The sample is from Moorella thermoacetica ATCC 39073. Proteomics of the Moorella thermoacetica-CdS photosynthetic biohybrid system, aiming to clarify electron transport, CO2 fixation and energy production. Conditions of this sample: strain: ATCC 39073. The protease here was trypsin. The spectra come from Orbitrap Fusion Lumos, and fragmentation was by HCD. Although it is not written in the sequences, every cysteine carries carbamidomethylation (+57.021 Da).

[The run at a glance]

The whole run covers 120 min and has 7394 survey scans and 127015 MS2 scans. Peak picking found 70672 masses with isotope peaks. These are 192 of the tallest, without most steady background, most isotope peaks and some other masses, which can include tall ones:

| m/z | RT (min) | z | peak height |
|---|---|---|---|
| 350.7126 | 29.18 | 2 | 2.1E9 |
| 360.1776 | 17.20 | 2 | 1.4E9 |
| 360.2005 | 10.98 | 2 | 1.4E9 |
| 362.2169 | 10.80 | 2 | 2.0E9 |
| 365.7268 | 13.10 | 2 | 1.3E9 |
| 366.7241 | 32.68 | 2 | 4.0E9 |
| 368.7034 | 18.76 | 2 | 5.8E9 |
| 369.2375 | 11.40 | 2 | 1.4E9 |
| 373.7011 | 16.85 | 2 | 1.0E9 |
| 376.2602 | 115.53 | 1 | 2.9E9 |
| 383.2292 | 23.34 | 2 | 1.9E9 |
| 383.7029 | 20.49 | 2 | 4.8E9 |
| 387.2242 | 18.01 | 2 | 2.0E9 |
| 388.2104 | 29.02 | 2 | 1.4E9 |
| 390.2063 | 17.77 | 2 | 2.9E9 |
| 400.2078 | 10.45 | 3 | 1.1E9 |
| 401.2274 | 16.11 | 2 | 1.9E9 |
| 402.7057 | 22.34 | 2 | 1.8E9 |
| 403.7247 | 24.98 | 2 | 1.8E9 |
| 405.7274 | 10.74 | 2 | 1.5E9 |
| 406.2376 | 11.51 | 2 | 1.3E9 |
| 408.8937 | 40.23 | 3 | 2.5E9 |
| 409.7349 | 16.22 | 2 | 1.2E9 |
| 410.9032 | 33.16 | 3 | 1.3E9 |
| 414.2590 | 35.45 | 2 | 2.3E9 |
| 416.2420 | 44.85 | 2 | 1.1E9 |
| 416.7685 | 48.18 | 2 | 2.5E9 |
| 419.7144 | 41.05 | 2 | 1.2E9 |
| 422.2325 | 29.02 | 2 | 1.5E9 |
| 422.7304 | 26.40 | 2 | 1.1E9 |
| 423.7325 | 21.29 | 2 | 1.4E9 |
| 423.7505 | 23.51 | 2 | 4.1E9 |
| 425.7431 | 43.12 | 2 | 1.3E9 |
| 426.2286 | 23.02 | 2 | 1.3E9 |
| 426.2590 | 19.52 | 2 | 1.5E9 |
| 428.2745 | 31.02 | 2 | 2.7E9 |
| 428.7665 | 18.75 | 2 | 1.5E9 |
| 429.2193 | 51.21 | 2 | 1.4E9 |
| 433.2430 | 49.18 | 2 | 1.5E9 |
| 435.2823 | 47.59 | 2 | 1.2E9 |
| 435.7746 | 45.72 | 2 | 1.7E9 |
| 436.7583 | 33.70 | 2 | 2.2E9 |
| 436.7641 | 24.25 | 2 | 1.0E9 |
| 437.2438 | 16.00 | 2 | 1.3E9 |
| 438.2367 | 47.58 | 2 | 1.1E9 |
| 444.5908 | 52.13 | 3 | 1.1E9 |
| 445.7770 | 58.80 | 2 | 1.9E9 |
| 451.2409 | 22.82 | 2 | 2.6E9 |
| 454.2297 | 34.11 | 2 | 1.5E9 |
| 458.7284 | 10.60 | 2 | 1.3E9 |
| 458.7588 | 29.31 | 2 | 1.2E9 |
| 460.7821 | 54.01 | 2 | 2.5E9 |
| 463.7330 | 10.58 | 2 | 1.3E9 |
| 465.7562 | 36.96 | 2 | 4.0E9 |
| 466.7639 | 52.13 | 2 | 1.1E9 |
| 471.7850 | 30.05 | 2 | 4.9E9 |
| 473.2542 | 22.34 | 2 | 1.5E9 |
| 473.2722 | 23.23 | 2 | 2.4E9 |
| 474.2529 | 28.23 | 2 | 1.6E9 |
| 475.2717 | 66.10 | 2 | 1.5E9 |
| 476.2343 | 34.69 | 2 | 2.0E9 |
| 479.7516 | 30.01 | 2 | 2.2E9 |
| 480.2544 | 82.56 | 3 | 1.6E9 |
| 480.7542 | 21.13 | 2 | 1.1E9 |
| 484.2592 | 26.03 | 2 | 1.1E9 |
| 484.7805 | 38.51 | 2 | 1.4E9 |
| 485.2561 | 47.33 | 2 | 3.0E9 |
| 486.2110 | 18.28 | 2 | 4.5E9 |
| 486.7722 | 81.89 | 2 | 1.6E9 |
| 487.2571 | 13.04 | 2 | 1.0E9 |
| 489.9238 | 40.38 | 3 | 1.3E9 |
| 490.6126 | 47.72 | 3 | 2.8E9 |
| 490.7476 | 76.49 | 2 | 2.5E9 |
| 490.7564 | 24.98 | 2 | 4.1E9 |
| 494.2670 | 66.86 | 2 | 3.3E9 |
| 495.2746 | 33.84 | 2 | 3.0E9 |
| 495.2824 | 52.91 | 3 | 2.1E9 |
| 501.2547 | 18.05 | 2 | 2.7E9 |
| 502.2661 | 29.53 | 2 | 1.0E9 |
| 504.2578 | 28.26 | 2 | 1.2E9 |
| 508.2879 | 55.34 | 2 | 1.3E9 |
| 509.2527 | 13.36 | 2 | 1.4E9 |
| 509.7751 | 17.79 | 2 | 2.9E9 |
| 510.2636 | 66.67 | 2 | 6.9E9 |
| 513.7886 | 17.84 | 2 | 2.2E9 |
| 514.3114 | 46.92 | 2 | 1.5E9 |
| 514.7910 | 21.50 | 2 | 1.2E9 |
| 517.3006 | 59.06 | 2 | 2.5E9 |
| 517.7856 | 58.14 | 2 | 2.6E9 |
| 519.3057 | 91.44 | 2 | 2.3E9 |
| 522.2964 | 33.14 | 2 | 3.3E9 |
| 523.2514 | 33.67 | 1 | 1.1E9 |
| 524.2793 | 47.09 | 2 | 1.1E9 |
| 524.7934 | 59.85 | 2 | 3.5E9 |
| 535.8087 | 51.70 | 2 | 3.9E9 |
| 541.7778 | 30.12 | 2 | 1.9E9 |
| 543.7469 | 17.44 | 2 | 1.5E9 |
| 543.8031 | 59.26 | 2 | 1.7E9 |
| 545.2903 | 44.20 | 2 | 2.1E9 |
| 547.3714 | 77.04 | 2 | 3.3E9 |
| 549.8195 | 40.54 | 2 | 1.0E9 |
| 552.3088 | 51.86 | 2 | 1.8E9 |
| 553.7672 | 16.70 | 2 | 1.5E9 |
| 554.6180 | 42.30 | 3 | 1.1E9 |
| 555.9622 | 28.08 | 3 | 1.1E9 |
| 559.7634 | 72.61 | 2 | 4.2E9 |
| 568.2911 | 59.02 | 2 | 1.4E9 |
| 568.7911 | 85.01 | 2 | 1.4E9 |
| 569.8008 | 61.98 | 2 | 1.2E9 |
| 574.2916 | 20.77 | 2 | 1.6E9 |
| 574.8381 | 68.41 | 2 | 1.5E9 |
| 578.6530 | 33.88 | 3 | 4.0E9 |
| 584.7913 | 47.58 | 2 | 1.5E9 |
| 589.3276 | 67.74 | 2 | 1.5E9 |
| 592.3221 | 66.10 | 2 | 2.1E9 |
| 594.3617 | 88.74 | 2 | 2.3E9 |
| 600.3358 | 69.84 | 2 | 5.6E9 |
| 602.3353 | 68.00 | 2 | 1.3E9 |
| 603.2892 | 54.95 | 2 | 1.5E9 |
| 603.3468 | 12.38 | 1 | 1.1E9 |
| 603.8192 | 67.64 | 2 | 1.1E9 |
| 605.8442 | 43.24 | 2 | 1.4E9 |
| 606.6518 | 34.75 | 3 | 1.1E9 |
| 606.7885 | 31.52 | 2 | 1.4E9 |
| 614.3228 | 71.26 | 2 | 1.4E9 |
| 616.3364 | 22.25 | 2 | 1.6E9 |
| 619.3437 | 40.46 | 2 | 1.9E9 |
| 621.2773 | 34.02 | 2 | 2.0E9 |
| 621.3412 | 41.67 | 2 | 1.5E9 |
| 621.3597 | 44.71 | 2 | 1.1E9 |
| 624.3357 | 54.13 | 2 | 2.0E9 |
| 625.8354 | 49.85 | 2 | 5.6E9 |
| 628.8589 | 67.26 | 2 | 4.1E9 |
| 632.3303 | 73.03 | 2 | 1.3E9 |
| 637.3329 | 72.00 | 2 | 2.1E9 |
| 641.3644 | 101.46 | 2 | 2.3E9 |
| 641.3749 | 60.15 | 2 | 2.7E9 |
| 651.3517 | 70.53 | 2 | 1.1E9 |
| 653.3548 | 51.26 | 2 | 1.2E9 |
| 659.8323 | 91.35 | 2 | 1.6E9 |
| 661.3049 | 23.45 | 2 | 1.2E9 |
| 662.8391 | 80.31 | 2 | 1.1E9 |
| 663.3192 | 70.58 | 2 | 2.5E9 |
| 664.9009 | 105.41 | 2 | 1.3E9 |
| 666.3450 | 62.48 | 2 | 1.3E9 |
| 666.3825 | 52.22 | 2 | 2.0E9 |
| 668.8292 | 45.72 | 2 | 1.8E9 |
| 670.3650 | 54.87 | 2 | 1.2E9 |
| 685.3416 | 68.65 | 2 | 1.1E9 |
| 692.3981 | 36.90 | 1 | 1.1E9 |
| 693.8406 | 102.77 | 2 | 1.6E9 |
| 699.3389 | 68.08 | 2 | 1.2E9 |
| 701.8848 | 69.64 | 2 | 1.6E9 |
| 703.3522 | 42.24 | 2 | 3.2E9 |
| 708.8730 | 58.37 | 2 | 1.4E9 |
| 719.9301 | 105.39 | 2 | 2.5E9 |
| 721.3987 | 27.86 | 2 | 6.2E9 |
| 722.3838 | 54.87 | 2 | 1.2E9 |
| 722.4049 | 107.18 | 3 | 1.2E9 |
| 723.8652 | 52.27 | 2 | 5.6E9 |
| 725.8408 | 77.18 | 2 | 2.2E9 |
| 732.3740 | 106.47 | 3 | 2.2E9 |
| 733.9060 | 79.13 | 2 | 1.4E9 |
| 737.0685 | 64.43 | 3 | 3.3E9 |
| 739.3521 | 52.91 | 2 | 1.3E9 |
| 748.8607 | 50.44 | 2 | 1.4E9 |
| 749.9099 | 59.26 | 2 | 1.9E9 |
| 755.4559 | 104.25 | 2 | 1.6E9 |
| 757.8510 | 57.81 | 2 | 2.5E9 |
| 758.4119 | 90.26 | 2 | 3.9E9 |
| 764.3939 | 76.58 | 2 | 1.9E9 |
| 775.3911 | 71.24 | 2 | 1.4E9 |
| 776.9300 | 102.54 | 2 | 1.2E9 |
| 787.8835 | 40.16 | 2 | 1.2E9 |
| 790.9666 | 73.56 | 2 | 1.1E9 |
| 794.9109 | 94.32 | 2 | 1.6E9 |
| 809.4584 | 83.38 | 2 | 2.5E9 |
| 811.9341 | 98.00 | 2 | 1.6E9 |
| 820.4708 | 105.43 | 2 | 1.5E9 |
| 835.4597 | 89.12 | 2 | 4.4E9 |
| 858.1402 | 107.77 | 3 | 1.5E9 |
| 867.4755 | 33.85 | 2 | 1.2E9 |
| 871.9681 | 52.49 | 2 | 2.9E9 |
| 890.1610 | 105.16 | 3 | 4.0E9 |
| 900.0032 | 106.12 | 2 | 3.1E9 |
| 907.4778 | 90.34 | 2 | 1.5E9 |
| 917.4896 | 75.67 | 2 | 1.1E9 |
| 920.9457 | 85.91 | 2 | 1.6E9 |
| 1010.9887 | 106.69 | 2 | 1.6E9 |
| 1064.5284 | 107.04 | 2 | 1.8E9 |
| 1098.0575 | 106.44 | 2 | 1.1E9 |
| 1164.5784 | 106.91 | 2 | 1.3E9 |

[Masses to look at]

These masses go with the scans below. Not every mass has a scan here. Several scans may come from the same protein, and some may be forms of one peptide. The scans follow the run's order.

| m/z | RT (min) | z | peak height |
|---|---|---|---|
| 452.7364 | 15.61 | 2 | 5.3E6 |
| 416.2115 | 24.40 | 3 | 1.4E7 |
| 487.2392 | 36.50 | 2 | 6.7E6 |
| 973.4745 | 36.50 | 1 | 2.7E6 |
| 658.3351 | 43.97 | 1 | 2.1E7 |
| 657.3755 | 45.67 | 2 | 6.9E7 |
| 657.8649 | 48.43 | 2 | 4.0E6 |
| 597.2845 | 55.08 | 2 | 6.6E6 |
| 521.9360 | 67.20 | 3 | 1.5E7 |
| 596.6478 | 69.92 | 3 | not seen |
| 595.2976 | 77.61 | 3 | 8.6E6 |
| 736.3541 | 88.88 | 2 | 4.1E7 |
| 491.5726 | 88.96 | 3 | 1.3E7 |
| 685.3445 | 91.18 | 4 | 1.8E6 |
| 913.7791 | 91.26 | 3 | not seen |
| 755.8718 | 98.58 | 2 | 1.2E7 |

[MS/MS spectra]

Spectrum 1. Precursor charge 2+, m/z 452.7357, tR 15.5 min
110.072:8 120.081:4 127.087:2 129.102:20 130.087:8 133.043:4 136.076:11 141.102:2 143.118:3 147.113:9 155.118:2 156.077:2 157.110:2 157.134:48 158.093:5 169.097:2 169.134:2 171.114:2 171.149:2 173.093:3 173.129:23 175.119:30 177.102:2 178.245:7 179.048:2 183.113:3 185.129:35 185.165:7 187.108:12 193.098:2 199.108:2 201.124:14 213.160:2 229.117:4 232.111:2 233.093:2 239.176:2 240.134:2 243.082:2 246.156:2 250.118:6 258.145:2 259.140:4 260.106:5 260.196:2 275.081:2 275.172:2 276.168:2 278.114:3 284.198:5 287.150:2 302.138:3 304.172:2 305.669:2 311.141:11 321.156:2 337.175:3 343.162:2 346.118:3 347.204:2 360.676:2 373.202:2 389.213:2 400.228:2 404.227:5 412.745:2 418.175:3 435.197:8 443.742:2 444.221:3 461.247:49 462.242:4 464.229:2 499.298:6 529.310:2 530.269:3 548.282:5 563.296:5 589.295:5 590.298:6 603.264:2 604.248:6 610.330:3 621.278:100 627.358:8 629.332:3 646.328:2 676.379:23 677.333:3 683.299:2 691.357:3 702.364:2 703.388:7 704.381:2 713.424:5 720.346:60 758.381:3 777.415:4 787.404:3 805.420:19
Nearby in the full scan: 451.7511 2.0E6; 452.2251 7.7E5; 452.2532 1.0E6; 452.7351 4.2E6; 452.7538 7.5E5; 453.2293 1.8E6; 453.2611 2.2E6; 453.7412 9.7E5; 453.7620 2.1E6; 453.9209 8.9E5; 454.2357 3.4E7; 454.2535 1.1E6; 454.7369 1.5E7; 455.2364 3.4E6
Top candidate: ALVCGGATR 99%
Peak labels:
| m/z | ion |
|---|---|
| 175.119 | y(1) |
| 276.168 | y(2) |
| 347.204 | y(3) |
| 404.227 | y(4) |
| 461.247 | y(5) |
| 621.278 | y(6) |
| 311.141 | y(6)++ |
| 720.346 | y(7) |
| 360.676 | y(7)++ |
| 185.129 | b(2) |
| 284.198 | b(3) |
| 157.110 | y(1)-H2O |
| 158.093 | y(1)-NH3 |
| 259.140 | y(2)-NH3 |
| 603.264 | y(6)-H2O |
| 604.248 | y(6)-NH3 |
| 302.138 | y(6)-H2O++ |
| 157.134 | a(2) |
| 173.093 | int AT |
| 185.165 | int LV-CO |
| 213.160 | int LV |
| 232.111 | int VC-CO |
| 260.106 | int VC |
| 275.081 | int CGG |
| 346.118 | int CGGA |
| 133.043 | imm C(cam) |

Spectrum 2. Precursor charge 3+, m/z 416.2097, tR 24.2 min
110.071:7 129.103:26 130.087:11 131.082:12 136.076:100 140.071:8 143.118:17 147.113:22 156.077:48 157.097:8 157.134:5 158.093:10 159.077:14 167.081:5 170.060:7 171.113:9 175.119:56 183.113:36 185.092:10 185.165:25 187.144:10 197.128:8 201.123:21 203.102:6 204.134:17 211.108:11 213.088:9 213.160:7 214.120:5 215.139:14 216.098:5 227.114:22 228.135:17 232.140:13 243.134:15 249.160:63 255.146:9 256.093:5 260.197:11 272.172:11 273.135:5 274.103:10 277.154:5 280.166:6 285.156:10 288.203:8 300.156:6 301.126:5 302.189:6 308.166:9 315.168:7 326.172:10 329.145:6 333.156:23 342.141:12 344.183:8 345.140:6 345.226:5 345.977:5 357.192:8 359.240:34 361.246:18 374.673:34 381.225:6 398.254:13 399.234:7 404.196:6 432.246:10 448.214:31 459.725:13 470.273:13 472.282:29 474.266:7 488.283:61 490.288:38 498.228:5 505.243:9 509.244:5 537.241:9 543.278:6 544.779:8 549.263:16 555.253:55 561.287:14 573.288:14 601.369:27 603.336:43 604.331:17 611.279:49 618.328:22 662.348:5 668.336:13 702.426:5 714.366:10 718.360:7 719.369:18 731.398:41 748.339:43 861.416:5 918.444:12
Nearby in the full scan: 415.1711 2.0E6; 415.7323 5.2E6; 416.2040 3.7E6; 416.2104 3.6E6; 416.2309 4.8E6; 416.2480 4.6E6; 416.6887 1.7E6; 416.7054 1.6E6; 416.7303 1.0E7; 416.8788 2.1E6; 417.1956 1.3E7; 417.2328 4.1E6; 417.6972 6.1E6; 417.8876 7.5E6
Top candidate: TGGLGIHYGSER 99%
Peak labels:
| m/z | ion |
|---|---|
| 175.119 | y(1) |
| 448.214 | y(4) |
| 611.279 | y(5) |
| 748.339 | y(6) |
| 374.673 | y(6)++ |
| 861.416 | y(7) |
| 918.444 | y(8) |
| 459.725 | y(8)++ |
| 544.779 | y(10)++ |
| 573.288 | y(11)++ |
| 159.077 | b(2) |
| 216.098 | b(3) |
| 158.093 | y(1)-NH3 |
| 131.082 | a(2) |
| 228.135 | int GGL |
| 256.093 | int GSE-H2O |
| 274.103 | int GSE |
| 285.156 | int GGLG |
| 110.071 | imm H |
| 136.076 | imm Y |

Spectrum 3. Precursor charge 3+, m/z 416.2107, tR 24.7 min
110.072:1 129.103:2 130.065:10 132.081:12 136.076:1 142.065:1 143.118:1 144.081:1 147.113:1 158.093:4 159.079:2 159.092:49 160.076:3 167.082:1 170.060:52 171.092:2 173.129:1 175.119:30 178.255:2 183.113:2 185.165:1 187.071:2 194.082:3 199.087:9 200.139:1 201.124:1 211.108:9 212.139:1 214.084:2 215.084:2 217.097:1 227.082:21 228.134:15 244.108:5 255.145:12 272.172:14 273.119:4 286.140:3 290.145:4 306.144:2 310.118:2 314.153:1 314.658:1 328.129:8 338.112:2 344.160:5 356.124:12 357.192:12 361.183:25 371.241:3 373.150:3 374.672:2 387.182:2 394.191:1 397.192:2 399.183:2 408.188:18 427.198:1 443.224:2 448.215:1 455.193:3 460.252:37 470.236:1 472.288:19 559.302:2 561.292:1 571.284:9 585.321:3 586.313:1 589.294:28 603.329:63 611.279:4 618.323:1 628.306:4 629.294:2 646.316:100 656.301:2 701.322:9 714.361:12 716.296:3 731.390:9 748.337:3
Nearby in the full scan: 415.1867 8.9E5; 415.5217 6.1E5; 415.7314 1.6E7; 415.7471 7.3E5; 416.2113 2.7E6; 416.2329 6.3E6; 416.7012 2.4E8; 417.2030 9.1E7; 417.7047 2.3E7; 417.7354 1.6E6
Top candidate: TGGLGIHYGSER 45%
Peak labels:
| m/z | ion |
|---|---|
| 175.119 | y(1) |
| 448.215 | y(4) |
| 611.279 | y(5) |
| 306.144 | y(5)++ |
| 748.337 | y(6) |
| 374.672 | y(6)++ |
| 159.079 | b(2) |
| 158.093 | y(1)-NH3 |
| 110.072 | imm H |
| 136.076 | imm Y |

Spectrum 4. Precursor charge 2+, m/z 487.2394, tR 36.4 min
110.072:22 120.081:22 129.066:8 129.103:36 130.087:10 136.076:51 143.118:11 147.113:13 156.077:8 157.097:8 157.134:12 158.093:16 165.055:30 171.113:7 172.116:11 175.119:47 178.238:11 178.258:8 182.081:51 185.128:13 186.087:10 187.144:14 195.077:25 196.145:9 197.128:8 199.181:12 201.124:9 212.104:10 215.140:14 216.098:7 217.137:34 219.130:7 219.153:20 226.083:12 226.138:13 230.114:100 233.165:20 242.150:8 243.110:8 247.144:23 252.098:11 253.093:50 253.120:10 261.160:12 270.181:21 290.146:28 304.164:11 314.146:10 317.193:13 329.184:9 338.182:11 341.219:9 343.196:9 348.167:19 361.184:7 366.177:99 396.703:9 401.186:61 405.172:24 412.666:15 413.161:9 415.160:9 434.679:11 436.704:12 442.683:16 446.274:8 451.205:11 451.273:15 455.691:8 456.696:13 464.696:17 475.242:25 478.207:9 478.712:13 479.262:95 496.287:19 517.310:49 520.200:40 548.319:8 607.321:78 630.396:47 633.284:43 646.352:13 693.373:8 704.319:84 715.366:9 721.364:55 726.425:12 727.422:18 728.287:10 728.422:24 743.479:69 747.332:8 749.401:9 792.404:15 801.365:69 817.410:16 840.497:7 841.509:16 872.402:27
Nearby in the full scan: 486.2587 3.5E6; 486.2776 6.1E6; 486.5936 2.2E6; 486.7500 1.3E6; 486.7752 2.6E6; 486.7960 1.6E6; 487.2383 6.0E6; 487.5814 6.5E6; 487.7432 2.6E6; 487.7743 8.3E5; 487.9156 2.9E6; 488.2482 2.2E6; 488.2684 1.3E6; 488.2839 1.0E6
Top candidate: HDIIQNAY 98%
Peak labels:
| m/z | ion |
|---|---|
| 182.081 | y(1) |
| 253.120 | y(2) |
| 253.093 | b(2) |
| 366.177 | b(3) |
| 479.262 | b(4) |
| 607.321 | b(5) |
| 304.164 | b(5)++ |
| 721.364 | b(6) |
| 361.184 | b(6)++ |
| 792.404 | b(7) |
| 396.703 | b(7)++ |
| 348.167 | b(3)-H2O |
| 338.182 | a(3) |
| 693.373 | a(6) |
| 314.146 | int QNA |
| 110.072 | imm H |
| 136.076 | imm Y |

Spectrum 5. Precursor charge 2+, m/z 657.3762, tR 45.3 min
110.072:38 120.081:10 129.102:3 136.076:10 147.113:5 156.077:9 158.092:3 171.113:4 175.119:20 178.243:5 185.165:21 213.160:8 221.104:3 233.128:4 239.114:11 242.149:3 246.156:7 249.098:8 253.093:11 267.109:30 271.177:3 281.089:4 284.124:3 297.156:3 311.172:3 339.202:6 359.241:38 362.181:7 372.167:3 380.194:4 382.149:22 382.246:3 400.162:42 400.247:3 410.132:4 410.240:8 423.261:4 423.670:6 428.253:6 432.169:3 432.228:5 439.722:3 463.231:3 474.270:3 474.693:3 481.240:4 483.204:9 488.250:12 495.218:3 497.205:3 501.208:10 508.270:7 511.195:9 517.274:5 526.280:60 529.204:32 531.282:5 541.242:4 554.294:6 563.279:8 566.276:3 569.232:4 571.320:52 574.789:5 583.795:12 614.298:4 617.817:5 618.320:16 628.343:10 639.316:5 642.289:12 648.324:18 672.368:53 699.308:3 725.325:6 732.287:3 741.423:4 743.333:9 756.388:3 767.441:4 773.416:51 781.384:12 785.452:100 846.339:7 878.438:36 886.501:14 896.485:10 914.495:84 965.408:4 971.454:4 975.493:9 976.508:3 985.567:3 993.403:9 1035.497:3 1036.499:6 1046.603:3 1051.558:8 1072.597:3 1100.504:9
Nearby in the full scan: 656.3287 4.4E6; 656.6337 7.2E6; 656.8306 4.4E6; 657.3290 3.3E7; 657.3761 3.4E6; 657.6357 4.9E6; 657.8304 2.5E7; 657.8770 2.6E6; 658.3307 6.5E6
Top candidate: LGASVIPISGGNTK 90%
Peak labels:
| m/z | ion |
|---|---|
| 147.113 | y(1) |
| 563.279 | y(6) |
| 773.416 | y(8) |
| 886.501 | y(9) |
| 985.567 | y(10) |
| 1072.597 | y(11) |
| 171.113 | b(2) |
| 242.149 | b(3) |
| 428.253 | b(5) |
| 129.102 | y(1)-H2O |
| 756.388 | y(8)-NH3 |
| 311.172 | b(4)-H2O |
| 410.240 | b(5)-H2O |

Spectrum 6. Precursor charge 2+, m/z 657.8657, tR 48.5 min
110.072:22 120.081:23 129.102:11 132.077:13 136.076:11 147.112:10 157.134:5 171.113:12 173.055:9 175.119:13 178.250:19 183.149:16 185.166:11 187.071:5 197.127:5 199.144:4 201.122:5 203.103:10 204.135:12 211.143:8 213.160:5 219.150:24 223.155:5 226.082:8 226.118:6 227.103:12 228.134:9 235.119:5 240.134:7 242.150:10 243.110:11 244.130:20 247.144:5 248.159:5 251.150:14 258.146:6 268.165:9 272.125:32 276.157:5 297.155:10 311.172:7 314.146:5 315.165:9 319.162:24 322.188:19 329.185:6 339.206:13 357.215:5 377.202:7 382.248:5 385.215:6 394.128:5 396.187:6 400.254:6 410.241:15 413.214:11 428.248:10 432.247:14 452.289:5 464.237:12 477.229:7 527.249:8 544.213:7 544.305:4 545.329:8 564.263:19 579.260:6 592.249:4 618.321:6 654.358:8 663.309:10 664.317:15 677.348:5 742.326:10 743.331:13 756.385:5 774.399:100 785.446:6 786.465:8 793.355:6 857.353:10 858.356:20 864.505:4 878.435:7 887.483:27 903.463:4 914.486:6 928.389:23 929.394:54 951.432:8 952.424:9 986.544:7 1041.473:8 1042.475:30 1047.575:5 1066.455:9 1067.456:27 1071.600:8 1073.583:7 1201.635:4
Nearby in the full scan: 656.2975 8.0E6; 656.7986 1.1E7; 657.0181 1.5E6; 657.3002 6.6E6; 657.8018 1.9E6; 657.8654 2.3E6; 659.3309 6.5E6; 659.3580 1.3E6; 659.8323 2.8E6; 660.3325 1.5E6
Compared with scan 5, the neutral mass is about 0.98 Da heavier. Shared peaks include that scan's b(2), b(3), b(5) and y(1). Shifted by that mass: that scan's y(6) to 564.263, y(8) to 774.399, y(9) to 887.483, y(10) to 986.544, y(11) to 1073.583.
Top candidate: LGASVIPISGGN[Deamidated]TK 90%
Peak labels:
| m/z | ion |
|---|---|
| 147.112 | y(1) |
| 248.159 | y(2) |
| 477.229 | y(5) |
| 564.263 | y(6) |
| 677.348 | y(7) |
| 774.399 | y(8) |
| 887.483 | y(9) |
| 986.544 | y(10) |
| 1073.583 | y(11) |
| 1201.635 | y(13) |
| 171.113 | b(2) |
| 242.150 | b(3) |
| 329.185 | b(4) |
| 428.248 | b(5) |
| 129.102 | y(1)-H2O |
| 756.385 | y(8)-H2O |
| 311.172 | b(4)-H2O |
| 410.241 | b(5)-H2O |
| 400.254 | a(5) |
| 240.134 | int ASV-H2O |
| 258.146 | int ASV |
| 315.165 | int GASV |
| 527.249 | int PISGGN[Deamidated] |

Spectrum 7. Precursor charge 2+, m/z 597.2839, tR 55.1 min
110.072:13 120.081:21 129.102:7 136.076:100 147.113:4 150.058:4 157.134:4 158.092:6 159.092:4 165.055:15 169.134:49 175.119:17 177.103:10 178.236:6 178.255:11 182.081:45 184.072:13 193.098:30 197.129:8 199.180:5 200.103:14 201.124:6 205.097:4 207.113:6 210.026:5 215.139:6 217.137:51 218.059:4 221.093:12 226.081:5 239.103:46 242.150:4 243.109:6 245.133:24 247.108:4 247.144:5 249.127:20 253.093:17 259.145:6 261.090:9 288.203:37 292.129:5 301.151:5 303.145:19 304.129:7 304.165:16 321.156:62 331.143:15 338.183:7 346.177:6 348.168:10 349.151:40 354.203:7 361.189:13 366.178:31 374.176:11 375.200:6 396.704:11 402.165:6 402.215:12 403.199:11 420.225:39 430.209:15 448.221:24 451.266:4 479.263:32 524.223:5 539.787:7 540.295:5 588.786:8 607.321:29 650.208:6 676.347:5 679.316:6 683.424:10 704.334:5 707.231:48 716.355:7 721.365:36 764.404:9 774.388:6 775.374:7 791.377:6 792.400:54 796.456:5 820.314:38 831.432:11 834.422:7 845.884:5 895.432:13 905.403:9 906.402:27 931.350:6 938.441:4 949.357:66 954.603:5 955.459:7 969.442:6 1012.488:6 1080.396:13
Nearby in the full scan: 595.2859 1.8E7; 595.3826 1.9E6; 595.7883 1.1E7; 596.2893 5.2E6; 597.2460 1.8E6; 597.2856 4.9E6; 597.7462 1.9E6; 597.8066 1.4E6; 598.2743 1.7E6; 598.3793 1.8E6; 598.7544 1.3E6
Compared with scan 4, this peptide measures about 220.09 Da heavier. The peaks in common include that scan's b(4), b(5), b(5)++, b(6), b(6)++, b(7), b(7)++ and y(1).
Top candidate: HDIIQNAYGY 99%
Peak labels:
| m/z | ion |
|---|---|
| 182.081 | y(1) |
| 239.103 | y(2) |
| 402.165 | y(3) |
| 253.093 | b(2) |
| 366.178 | b(3) |
| 479.263 | b(4) |
| 607.321 | b(5) |
| 304.165 | b(5)++ |
| 721.365 | b(6) |
| 361.189 | b(6)++ |
| 792.400 | b(7) |
| 396.704 | b(7)++ |
| 955.459 | b(8) |
| 1012.488 | b(9) |
| 221.093 | y(2)-H2O |
| 348.168 | b(3)-H2O |
| 704.334 | b(6)-NH3 |
| 774.388 | b(7)-H2O |
| 775.374 | b(7)-NH3 |
| 938.441 | b(8)-NH3 |
| 338.183 | a(3) |
| 451.266 | a(4) |
| 764.404 | a(7) |
| 292.129 | int AYG |
| 349.151 | int NAY |
| 110.072 | imm H |
| 136.076 | imm Y |

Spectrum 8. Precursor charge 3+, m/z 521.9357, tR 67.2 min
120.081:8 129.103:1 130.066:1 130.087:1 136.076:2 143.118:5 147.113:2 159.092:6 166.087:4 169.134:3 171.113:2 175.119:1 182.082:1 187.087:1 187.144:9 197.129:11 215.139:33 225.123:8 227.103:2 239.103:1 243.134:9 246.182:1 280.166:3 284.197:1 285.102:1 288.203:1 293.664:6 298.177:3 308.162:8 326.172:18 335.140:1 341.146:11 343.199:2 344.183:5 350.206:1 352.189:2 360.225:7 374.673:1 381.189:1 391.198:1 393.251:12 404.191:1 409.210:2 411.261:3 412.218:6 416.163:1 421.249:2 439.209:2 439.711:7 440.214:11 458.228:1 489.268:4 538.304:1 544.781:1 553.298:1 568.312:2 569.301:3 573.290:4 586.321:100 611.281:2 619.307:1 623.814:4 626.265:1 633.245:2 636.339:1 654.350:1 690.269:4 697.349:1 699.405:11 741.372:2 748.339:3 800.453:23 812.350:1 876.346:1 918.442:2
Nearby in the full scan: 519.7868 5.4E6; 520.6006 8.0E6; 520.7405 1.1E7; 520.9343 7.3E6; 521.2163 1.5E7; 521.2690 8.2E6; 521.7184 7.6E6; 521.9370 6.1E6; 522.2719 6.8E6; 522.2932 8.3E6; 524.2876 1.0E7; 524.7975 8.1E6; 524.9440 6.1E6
Relative to scan 2, the neutral mass is about 317.18 Da heavier. Recurring here: scan 2's y(1), y(5), y(6), y(6)++, y(8), y(10)++ and y(11)++.
Top candidate: GLFTGGLGIHYGSER 90%
Peak labels:
| m/z | ion |
|---|---|
| 175.119 | y(1) |
| 391.198 | y(3) |
| 611.281 | y(5) |
| 748.339 | y(6) |
| 374.673 | y(6)++ |
| 918.442 | y(8) |
| 544.781 | y(10)++ |
| 573.290 | y(11)++ |
| 623.814 | y(12)++ |
| 697.349 | y(13)++ |
| 171.113 | b(2) |
| 143.118 | a(2) |
| 120.081 | imm F |
| 136.076 | imm Y |

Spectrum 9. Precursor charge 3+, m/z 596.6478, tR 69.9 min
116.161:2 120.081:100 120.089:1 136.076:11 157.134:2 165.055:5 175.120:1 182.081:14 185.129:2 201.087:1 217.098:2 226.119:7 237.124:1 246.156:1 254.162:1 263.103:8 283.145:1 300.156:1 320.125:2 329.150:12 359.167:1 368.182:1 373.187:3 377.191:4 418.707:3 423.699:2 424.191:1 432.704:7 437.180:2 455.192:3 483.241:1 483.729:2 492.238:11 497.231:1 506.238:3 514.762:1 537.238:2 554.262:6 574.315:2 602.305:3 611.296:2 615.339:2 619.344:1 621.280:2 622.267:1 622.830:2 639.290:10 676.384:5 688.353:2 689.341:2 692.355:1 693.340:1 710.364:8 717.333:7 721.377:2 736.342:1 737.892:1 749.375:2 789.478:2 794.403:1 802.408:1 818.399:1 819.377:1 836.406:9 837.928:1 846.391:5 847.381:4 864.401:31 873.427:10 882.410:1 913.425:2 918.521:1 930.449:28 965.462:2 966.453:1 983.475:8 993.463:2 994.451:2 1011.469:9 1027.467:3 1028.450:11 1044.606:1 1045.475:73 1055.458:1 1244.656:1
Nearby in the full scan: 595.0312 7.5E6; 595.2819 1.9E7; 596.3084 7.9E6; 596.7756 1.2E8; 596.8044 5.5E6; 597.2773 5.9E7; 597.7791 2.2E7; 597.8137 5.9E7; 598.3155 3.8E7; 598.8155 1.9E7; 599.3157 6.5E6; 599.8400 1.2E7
Top candidate: IAEVMAEMGIKPEEIK 60%
Peak labels:
| m/z | ion |
|---|---|
| 615.339 | y(5) |
| 1244.656 | y(11) |
| 622.830 | y(11)++ |
| 688.353 | y(12)++ |
| 737.892 | y(13)++ |
| 802.408 | y(14)++ |
| 837.928 | y(15)++ |
| 185.129 | b(2) |
| 157.134 | a(2) |

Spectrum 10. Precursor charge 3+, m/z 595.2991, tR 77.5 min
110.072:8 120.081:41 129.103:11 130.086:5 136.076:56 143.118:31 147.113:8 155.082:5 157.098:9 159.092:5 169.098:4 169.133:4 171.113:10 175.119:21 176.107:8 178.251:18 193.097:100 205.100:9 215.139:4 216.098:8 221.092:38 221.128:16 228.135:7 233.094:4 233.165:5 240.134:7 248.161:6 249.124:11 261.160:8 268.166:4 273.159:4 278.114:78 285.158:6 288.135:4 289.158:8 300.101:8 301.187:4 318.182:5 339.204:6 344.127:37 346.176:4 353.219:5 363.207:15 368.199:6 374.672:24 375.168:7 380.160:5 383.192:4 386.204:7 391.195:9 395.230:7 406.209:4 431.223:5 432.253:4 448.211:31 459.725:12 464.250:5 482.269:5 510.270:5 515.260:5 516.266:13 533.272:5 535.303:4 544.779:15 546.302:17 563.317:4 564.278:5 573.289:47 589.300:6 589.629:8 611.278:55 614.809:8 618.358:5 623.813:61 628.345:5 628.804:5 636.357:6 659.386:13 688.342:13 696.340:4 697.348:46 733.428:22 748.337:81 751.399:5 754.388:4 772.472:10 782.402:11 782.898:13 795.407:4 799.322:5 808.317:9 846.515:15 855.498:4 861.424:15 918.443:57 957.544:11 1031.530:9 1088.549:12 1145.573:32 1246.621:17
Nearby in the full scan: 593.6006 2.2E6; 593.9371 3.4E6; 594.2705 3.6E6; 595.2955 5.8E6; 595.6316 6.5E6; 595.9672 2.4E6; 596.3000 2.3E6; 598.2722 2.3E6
Relative to scan 8, the neutral mass is about 220.09 Da heavier. Shared peaks include scan 8's y(1), y(5), y(6), y(6)++, y(8), y(10)++, y(11)++ and y(12)++. Moved by the same mass: that scan's b(2) to 391.195 (b(4) here).
Top candidate: GYGLFTGGLGIHYGSER 99%
Peak labels:
| m/z | ion |
|---|---|
| 175.119 | y(1) |
| 448.211 | y(4) |
| 611.278 | y(5) |
| 748.337 | y(6) |
| 374.672 | y(6)++ |
| 861.424 | y(7) |
| 918.443 | y(8) |
| 459.725 | y(8)++ |
| 1031.530 | y(9) |
| 516.266 | y(9)++ |
| 1088.549 | y(10) |
| 544.779 | y(10)++ |
| 1145.573 | y(11) |
| 573.289 | y(11)++ |
| 1246.621 | y(12) |
| 623.813 | y(12)++ |
| 782.402 | y(15)++ |
| 221.092 | b(2) |
| 278.114 | b(3) |
| 391.195 | b(4) |
| 696.340 | b(7) |
| 697.348 | b(14)++ |
| 216.098 | y(4)-NH3++ |
| 564.278 | y(11)-H2O++ |
| 614.809 | y(12)-H2O++ |
| 688.342 | b(14)-H2O++ |
| 193.097 | a(2) |
| 143.118 | int GL-CO |
| 171.113 | int GL |
| 221.128 | int FT-CO |
| 228.135 | int GGL |
| 233.165 | int LF-CO |
| 249.124 | int FT |
| 261.160 | int LF |
| 285.158 | int GGLG |
| 318.182 | int GLF |
| 110.072 | imm H |
| 120.081 | imm F |
| 136.076 | imm Y |
| 782.898 | y(15)++ isotope |

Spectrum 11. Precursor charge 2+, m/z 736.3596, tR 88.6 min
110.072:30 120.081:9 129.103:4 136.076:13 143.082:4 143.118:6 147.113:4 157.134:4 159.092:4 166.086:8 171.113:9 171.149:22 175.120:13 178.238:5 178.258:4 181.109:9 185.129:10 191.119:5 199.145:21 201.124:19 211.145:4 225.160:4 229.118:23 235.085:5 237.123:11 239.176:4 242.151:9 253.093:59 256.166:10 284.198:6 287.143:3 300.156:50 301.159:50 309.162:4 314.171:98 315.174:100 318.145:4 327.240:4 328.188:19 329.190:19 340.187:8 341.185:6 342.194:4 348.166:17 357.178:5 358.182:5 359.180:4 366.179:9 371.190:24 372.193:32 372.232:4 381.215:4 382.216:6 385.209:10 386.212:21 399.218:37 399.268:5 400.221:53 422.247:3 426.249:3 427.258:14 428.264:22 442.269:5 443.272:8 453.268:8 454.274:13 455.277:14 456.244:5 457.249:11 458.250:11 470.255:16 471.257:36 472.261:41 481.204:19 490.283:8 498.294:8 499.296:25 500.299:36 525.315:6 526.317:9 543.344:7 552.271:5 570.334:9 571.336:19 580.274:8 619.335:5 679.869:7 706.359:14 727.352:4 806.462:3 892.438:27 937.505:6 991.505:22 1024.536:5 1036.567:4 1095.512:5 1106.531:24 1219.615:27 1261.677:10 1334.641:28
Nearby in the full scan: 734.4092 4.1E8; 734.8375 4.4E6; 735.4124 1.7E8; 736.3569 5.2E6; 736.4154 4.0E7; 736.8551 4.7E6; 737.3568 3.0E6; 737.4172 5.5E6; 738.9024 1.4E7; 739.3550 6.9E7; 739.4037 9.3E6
Top candidate: HDIDVWSELMAR 90%
Peak labels:
| m/z | ion |
|---|---|
| 175.120 | y(1) |
| 490.283 | y(4) |
| 706.359 | y(6) |
| 892.438 | y(7) |
| 991.505 | y(8) |
| 1106.531 | y(9) |
| 1219.615 | y(10) |
| 1334.641 | y(11) |
| 253.093 | b(2) |
| 366.179 | b(3) |
| 481.204 | b(4) |
| 580.274 | b(5) |
| 1095.512 | b(9) |
| 235.085 | b(2)-H2O |
| 348.166 | b(3)-H2O |
| 727.352 | parent-H2O++ |
| 328.188 | int IDV |
| 110.072 | imm H |
| 159.092 | imm W |

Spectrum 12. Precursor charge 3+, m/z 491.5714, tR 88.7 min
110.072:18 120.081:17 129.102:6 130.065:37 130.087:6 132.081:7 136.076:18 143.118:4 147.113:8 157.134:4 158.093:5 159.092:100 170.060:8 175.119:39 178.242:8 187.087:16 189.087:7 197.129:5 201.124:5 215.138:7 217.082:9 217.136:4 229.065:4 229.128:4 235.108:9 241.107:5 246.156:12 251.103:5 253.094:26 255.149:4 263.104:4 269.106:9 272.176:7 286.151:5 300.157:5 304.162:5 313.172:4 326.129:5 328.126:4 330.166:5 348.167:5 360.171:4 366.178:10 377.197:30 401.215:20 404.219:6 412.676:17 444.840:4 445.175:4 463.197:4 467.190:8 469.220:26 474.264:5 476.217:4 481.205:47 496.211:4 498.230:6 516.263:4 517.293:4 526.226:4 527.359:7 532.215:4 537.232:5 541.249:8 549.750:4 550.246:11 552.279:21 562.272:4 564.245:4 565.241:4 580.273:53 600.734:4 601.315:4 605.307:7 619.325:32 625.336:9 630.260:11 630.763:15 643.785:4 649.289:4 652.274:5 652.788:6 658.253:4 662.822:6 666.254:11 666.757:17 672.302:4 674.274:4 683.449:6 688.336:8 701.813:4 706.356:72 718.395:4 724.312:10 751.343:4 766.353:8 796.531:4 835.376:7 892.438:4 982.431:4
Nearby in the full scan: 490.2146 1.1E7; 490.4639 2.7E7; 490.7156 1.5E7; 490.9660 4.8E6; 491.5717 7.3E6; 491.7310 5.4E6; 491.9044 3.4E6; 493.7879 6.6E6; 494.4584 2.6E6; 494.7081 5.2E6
Top candidate: HDIDVWSELMAR with an M+1 precursor 99%
Peak labels:
| m/z | ion |
|---|---|
| 175.119 | y(1) |
| 246.156 | y(2) |
| 377.197 | y(3) |
| 619.325 | y(5) |
| 706.356 | y(6) |
| 892.438 | y(7) |
| 253.094 | b(2) |
| 366.178 | b(3) |
| 481.205 | b(4) |
| 241.107 | b(4)++ |
| 580.273 | b(5) |
| 766.353 | b(6) |
| 982.431 | b(8) |
| 158.093 | y(1)-NH3 |
| 229.128 | y(2)-NH3 |
| 360.171 | y(3)-NH3 |
| 601.315 | y(5)-H2O |
| 348.167 | b(3)-H2O |
| 463.197 | b(4)-H2O |
| 835.376 | b(7)-H2O |
| 552.279 | a(5) |
| 189.087 | int SE-CO |
| 217.082 | int SE |
| 330.166 | int SEL |
| 110.072 | imm H |
| 159.092 | imm W |

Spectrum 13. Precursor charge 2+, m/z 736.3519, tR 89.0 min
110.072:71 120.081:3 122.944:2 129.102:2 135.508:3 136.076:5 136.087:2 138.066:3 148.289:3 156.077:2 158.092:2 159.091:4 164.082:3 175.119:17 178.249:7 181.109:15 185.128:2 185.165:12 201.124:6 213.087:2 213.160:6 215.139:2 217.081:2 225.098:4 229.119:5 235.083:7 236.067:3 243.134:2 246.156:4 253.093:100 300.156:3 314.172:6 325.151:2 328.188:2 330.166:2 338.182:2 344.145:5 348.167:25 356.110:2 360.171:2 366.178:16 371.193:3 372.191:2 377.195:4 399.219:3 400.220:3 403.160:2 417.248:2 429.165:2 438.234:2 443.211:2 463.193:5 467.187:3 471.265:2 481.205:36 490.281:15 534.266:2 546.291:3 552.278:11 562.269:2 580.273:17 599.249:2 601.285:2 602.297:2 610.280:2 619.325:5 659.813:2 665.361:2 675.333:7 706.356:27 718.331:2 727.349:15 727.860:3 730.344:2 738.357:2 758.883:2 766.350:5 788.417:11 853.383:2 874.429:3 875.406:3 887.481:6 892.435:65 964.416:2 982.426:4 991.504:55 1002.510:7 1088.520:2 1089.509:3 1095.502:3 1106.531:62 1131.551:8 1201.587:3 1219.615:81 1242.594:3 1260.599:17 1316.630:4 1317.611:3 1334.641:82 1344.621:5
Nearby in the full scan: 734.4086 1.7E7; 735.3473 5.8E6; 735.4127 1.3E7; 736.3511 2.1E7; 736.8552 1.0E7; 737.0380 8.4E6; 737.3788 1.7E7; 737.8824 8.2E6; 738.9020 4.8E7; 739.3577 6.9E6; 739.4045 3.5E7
The same precursor as scan 11 and at about the same time. The peaks in common include that scan's y(1), y(4), y(6), y(7), y(8), y(9), y(10) and y(11).
Top candidate: HDIDVWSELMAR 99%
Peak labels:
| m/z | ion |
|---|---|
| 175.119 | y(1) |
| 246.156 | y(2) |
| 377.195 | y(3) |
| 490.281 | y(4) |
| 619.325 | y(5) |
| 706.356 | y(6) |
| 892.435 | y(7) |
| 991.504 | y(8) |
| 1106.531 | y(9) |
| 1219.615 | y(10) |
| 1334.641 | y(11) |
| 253.093 | b(2) |
| 366.178 | b(3) |
| 481.205 | b(4) |
| 580.273 | b(5) |
| 766.350 | b(6) |
| 853.383 | b(7) |
| 982.426 | b(8) |
| 1095.502 | b(9) |
| 158.092 | y(1)-NH3 |
| 360.171 | y(3)-NH3 |
| 602.297 | y(5)-NH3 |
| 874.429 | y(7)-H2O |
| 875.406 | y(7)-NH3 |
| 1088.520 | y(9)-H2O |
| 1089.509 | y(9)-NH3 |
| 1316.630 | y(11)-H2O |
| 1317.611 | y(11)-NH3 |
| 235.083 | b(2)-H2O |
| 348.167 | b(3)-H2O |
| 463.193 | b(4)-H2O |
| 964.416 | b(8)-H2O |
| 225.098 | a(2) |
| 338.182 | a(3) |
| 552.278 | a(5) |
| 738.357 | a(6) |
| 727.349 | parent-H2O++ |
| 201.124 | int DI-CO |
| 215.139 | int EL-CO |
| 217.081 | int SE |
| 229.119 | int DI |
| 243.134 | int EL |
| 328.188 | int IDV |
| 330.166 | int SEL |
| 344.145 | int DID |
| 403.160 | int WSE |
| 443.211 | int DIDV |
| 110.072 | imm H |
| 159.091 | imm W |
Likely interfering peptide: LVEEDVLEEIER (2+), giving b(2) 213.160, y(3) 417.248, y(4) 546.291, y(5) 675.333, y(6) 788.417, y(7) 887.481, y(8) 1002.510, y(9) 1131.551, y(10) 1260.599

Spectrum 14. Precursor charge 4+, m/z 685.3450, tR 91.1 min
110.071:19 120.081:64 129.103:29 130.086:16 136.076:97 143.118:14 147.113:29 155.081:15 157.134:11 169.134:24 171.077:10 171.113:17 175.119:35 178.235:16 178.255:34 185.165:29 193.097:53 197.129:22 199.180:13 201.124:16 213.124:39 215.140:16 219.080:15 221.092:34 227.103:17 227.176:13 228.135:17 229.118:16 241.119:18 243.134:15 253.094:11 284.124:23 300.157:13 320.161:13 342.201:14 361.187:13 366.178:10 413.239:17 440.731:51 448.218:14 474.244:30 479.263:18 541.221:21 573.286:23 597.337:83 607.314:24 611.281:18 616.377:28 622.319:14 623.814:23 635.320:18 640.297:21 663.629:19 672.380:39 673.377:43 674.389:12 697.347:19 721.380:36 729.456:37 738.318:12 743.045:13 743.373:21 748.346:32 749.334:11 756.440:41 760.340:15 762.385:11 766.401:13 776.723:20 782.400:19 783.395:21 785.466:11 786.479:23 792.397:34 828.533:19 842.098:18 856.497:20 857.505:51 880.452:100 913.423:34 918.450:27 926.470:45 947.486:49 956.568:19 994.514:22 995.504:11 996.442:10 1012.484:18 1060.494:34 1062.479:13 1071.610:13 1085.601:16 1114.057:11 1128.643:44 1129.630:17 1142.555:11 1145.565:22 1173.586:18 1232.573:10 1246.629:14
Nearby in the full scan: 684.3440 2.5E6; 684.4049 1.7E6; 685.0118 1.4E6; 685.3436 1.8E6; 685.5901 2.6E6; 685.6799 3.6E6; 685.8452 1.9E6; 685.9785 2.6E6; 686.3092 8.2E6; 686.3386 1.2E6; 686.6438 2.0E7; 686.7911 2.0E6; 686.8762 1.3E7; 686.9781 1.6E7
Compared with scan 10, this peptide measures about 954.48 Da heavier. The peaks in common include that scan's y(5), y(6), y(8), y(11), y(11)++, y(12), y(12)++ and y(15)++. Moved by the same mass: scan 10's b(3) to 1232.573 (b(11) here).
Top candidate: HDIIQNAYGYGLFTGGLGIHYGSER 90%
Peak labels:
| m/z | ion |
|---|---|
| 175.119 | y(1) |
| 448.218 | y(4) |
| 611.281 | y(5) |
| 748.346 | y(6) |
| 918.450 | y(8) |
| 1145.565 | y(11) |
| 573.286 | y(11)++ |
| 1246.629 | y(12) |
| 623.814 | y(12)++ |
| 697.347 | y(13)++ |
| 782.400 | y(15)++ |
| 622.319 | y(23)++++ |
| 253.094 | b(2) |
| 366.178 | b(3) |
| 479.263 | b(4) |
| 607.314 | b(5) |
| 361.187 | b(6)++ |
| 792.397 | b(7) |
| 1012.484 | b(9) |
| 1232.573 | b(11) |
| 783.395 | b(22)+++ |
| 228.135 | int GGL |
| 342.201 | int DII |
| 110.071 | imm H |
| 120.081 | imm F |
| 136.076 | imm Y |

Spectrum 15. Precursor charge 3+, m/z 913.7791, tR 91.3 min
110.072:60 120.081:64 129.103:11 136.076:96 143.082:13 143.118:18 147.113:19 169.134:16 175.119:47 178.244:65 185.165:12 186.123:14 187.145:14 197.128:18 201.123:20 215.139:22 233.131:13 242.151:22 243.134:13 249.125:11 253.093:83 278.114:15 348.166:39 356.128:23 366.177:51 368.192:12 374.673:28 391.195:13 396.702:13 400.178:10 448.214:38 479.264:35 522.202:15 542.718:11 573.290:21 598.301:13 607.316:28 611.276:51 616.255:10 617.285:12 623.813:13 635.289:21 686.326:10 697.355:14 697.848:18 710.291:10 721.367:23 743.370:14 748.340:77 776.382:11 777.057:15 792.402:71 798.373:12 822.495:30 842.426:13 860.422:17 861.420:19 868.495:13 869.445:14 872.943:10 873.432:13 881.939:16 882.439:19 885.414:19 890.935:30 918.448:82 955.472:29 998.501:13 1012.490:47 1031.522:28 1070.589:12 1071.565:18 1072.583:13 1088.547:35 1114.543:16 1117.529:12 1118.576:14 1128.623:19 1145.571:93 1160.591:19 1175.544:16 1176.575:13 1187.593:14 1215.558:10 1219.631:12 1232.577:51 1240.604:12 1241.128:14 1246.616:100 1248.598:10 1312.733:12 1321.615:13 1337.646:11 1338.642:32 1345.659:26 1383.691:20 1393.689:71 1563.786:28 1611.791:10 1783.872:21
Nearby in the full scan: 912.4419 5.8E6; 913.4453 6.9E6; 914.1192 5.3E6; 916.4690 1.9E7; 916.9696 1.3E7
Top candidate: HDIIQNAYGYGLFTGGLGIHYGSER with an M+1 precursor 99%
Peak labels:
| m/z | ion |
|---|---|
| 175.119 | y(1) |
| 391.195 | y(3) |
| 448.214 | y(4) |
| 611.276 | y(5) |
| 748.340 | y(6) |
| 374.673 | y(6)++ |
| 861.420 | y(7) |
| 918.448 | y(8) |
| 1031.522 | y(9) |
| 1088.547 | y(10) |
| 1145.571 | y(11) |
| 573.290 | y(11)++ |
| 1246.616 | y(12) |
| 623.813 | y(12)++ |
| 1393.689 | y(13) |
| 697.355 | y(13)++ |
| 1563.786 | y(15) |
| 1783.872 | y(17) |
| 253.093 | b(2) |
| 366.177 | b(3) |
| 479.264 | b(4) |
| 607.316 | b(5) |
| 721.367 | b(6) |
| 792.402 | b(7) |
| 396.702 | b(7)++ |
| 955.472 | b(8) |
| 1012.490 | b(9) |
| 1175.544 | b(10) |
| 1232.577 | b(11) |
| 1345.659 | b(12) |
| 348.166 | b(3)-H2O |
| 1215.558 | b(11)-NH3 |
| 242.151 | int IQ |
| 249.125 | int FT |
| 278.114 | int GYG |
| 110.072 | imm H |
| 120.081 | imm F |
| 136.076 | imm Y |

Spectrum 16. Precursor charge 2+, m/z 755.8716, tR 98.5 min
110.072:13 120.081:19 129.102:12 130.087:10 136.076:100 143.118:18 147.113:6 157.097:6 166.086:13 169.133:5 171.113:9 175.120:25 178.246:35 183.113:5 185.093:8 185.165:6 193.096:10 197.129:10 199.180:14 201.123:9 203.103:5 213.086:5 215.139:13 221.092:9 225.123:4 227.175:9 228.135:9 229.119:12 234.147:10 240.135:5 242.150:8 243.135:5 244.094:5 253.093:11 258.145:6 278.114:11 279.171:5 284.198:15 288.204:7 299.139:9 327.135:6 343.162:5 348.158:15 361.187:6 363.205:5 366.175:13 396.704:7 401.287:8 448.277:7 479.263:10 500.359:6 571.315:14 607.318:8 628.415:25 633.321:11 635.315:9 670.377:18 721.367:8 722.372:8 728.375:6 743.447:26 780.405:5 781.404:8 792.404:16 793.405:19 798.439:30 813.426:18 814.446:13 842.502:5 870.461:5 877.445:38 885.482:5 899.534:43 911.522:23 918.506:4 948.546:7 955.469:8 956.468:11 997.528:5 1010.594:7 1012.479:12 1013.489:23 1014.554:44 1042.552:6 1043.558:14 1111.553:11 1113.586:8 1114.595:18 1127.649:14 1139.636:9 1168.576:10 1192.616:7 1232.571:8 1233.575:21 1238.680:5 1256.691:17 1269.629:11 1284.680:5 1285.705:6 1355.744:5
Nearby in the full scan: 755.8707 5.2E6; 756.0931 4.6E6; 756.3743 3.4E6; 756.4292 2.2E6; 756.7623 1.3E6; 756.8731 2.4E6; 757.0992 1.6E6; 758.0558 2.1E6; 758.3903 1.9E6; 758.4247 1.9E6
Compared with scan 7, this peptide measures about 317.18 Da heavier. The peaks in common include scan 7's b(4), b(5), b(6), b(6)++, b(7), b(7)++, b(8) and b(9).
Top candidate: HDIIQNAYGYGLF 98%
Peak labels:
| m/z | ion |
|---|---|
| 166.086 | y(1) |
| 279.171 | y(2) |
| 253.093 | b(2) |
| 366.175 | b(3) |
| 479.263 | b(4) |
| 607.318 | b(5) |
| 721.367 | b(6) |
| 361.187 | b(6)++ |
| 792.404 | b(7) |
| 396.704 | b(7)++ |
| 955.469 | b(8) |
| 1012.479 | b(9) |
| 1232.571 | b(11) |
| 278.114 | int GYG |
| 110.072 | imm H |
| 120.081 | imm F |
| 136.076 | imm Y |

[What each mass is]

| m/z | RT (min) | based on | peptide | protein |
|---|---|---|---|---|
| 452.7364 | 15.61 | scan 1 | ALVCGGATR | Phenylacetate-coenzyme A ligase (Q2RL46) |
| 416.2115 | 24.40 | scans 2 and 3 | TGGLGIHYGSER | Phenylacetate-coenzyme A ligase (Q2RL46) |
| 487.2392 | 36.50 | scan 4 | HDIIQNAY | Phenylacetate-coenzyme A ligase (Q2RL46) |
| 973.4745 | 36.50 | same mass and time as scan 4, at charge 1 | HDIIQNAY | Phenylacetate-coenzyme A ligase (Q2RL46) |
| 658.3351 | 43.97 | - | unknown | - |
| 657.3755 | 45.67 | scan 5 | LGASVIPISGGNTK | Phenylacetate-coenzyme A ligase (Q2RL46) |
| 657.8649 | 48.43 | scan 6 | LGASVIPISGGN[Deamidated]TK | Phenylacetate-coenzyme A ligase (Q2RL46) |
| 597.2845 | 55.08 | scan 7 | HDIIQNAYGY | Phenylacetate-coenzyme A ligase (Q2RL46) |
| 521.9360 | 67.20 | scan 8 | GLFTGGLGIHYGSER | Phenylacetate-coenzyme A ligase (Q2RL46) |
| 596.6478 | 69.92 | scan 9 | IAEVMAEMGIKPEEIK (uncertain) | Phenylacetate-coenzyme A ligase (Q2RL46), if the peptide is right |
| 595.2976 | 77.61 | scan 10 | GYGLFTGGLGIHYGSER | Phenylacetate-coenzyme A ligase (Q2RL46) |
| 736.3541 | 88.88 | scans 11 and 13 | HDIDVWSELMAR | Phenylacetate-coenzyme A ligase (Q2RL46) |
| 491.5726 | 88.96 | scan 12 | HDIDVWSELMAR with an M+1 precursor | Phenylacetate-coenzyme A ligase (Q2RL46) |
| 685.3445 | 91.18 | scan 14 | HDIIQNAYGYGLFTGGLGIHYGSER | Phenylacetate-coenzyme A ligase (Q2RL46) |
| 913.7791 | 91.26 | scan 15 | HDIIQNAYGYGLFTGGLGIHYGSER with an M+1 precursor | Phenylacetate-coenzyme A ligase (Q2RL46) |
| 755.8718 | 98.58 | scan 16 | HDIIQNAYGYGLF | Phenylacetate-coenzyme A ligase (Q2RL46) |

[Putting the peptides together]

- Scans 1, 2, 4, 5, 6, 7, 8, 10, 11, 12, 13, 14, 15 and 16: 10 peptides of Phenylacetate-coenzyme A ligase (Moth_0513, Q2RL46). These scans cover residues 105-164 of its 432 residues. Scans 3 and 9 may belong here too.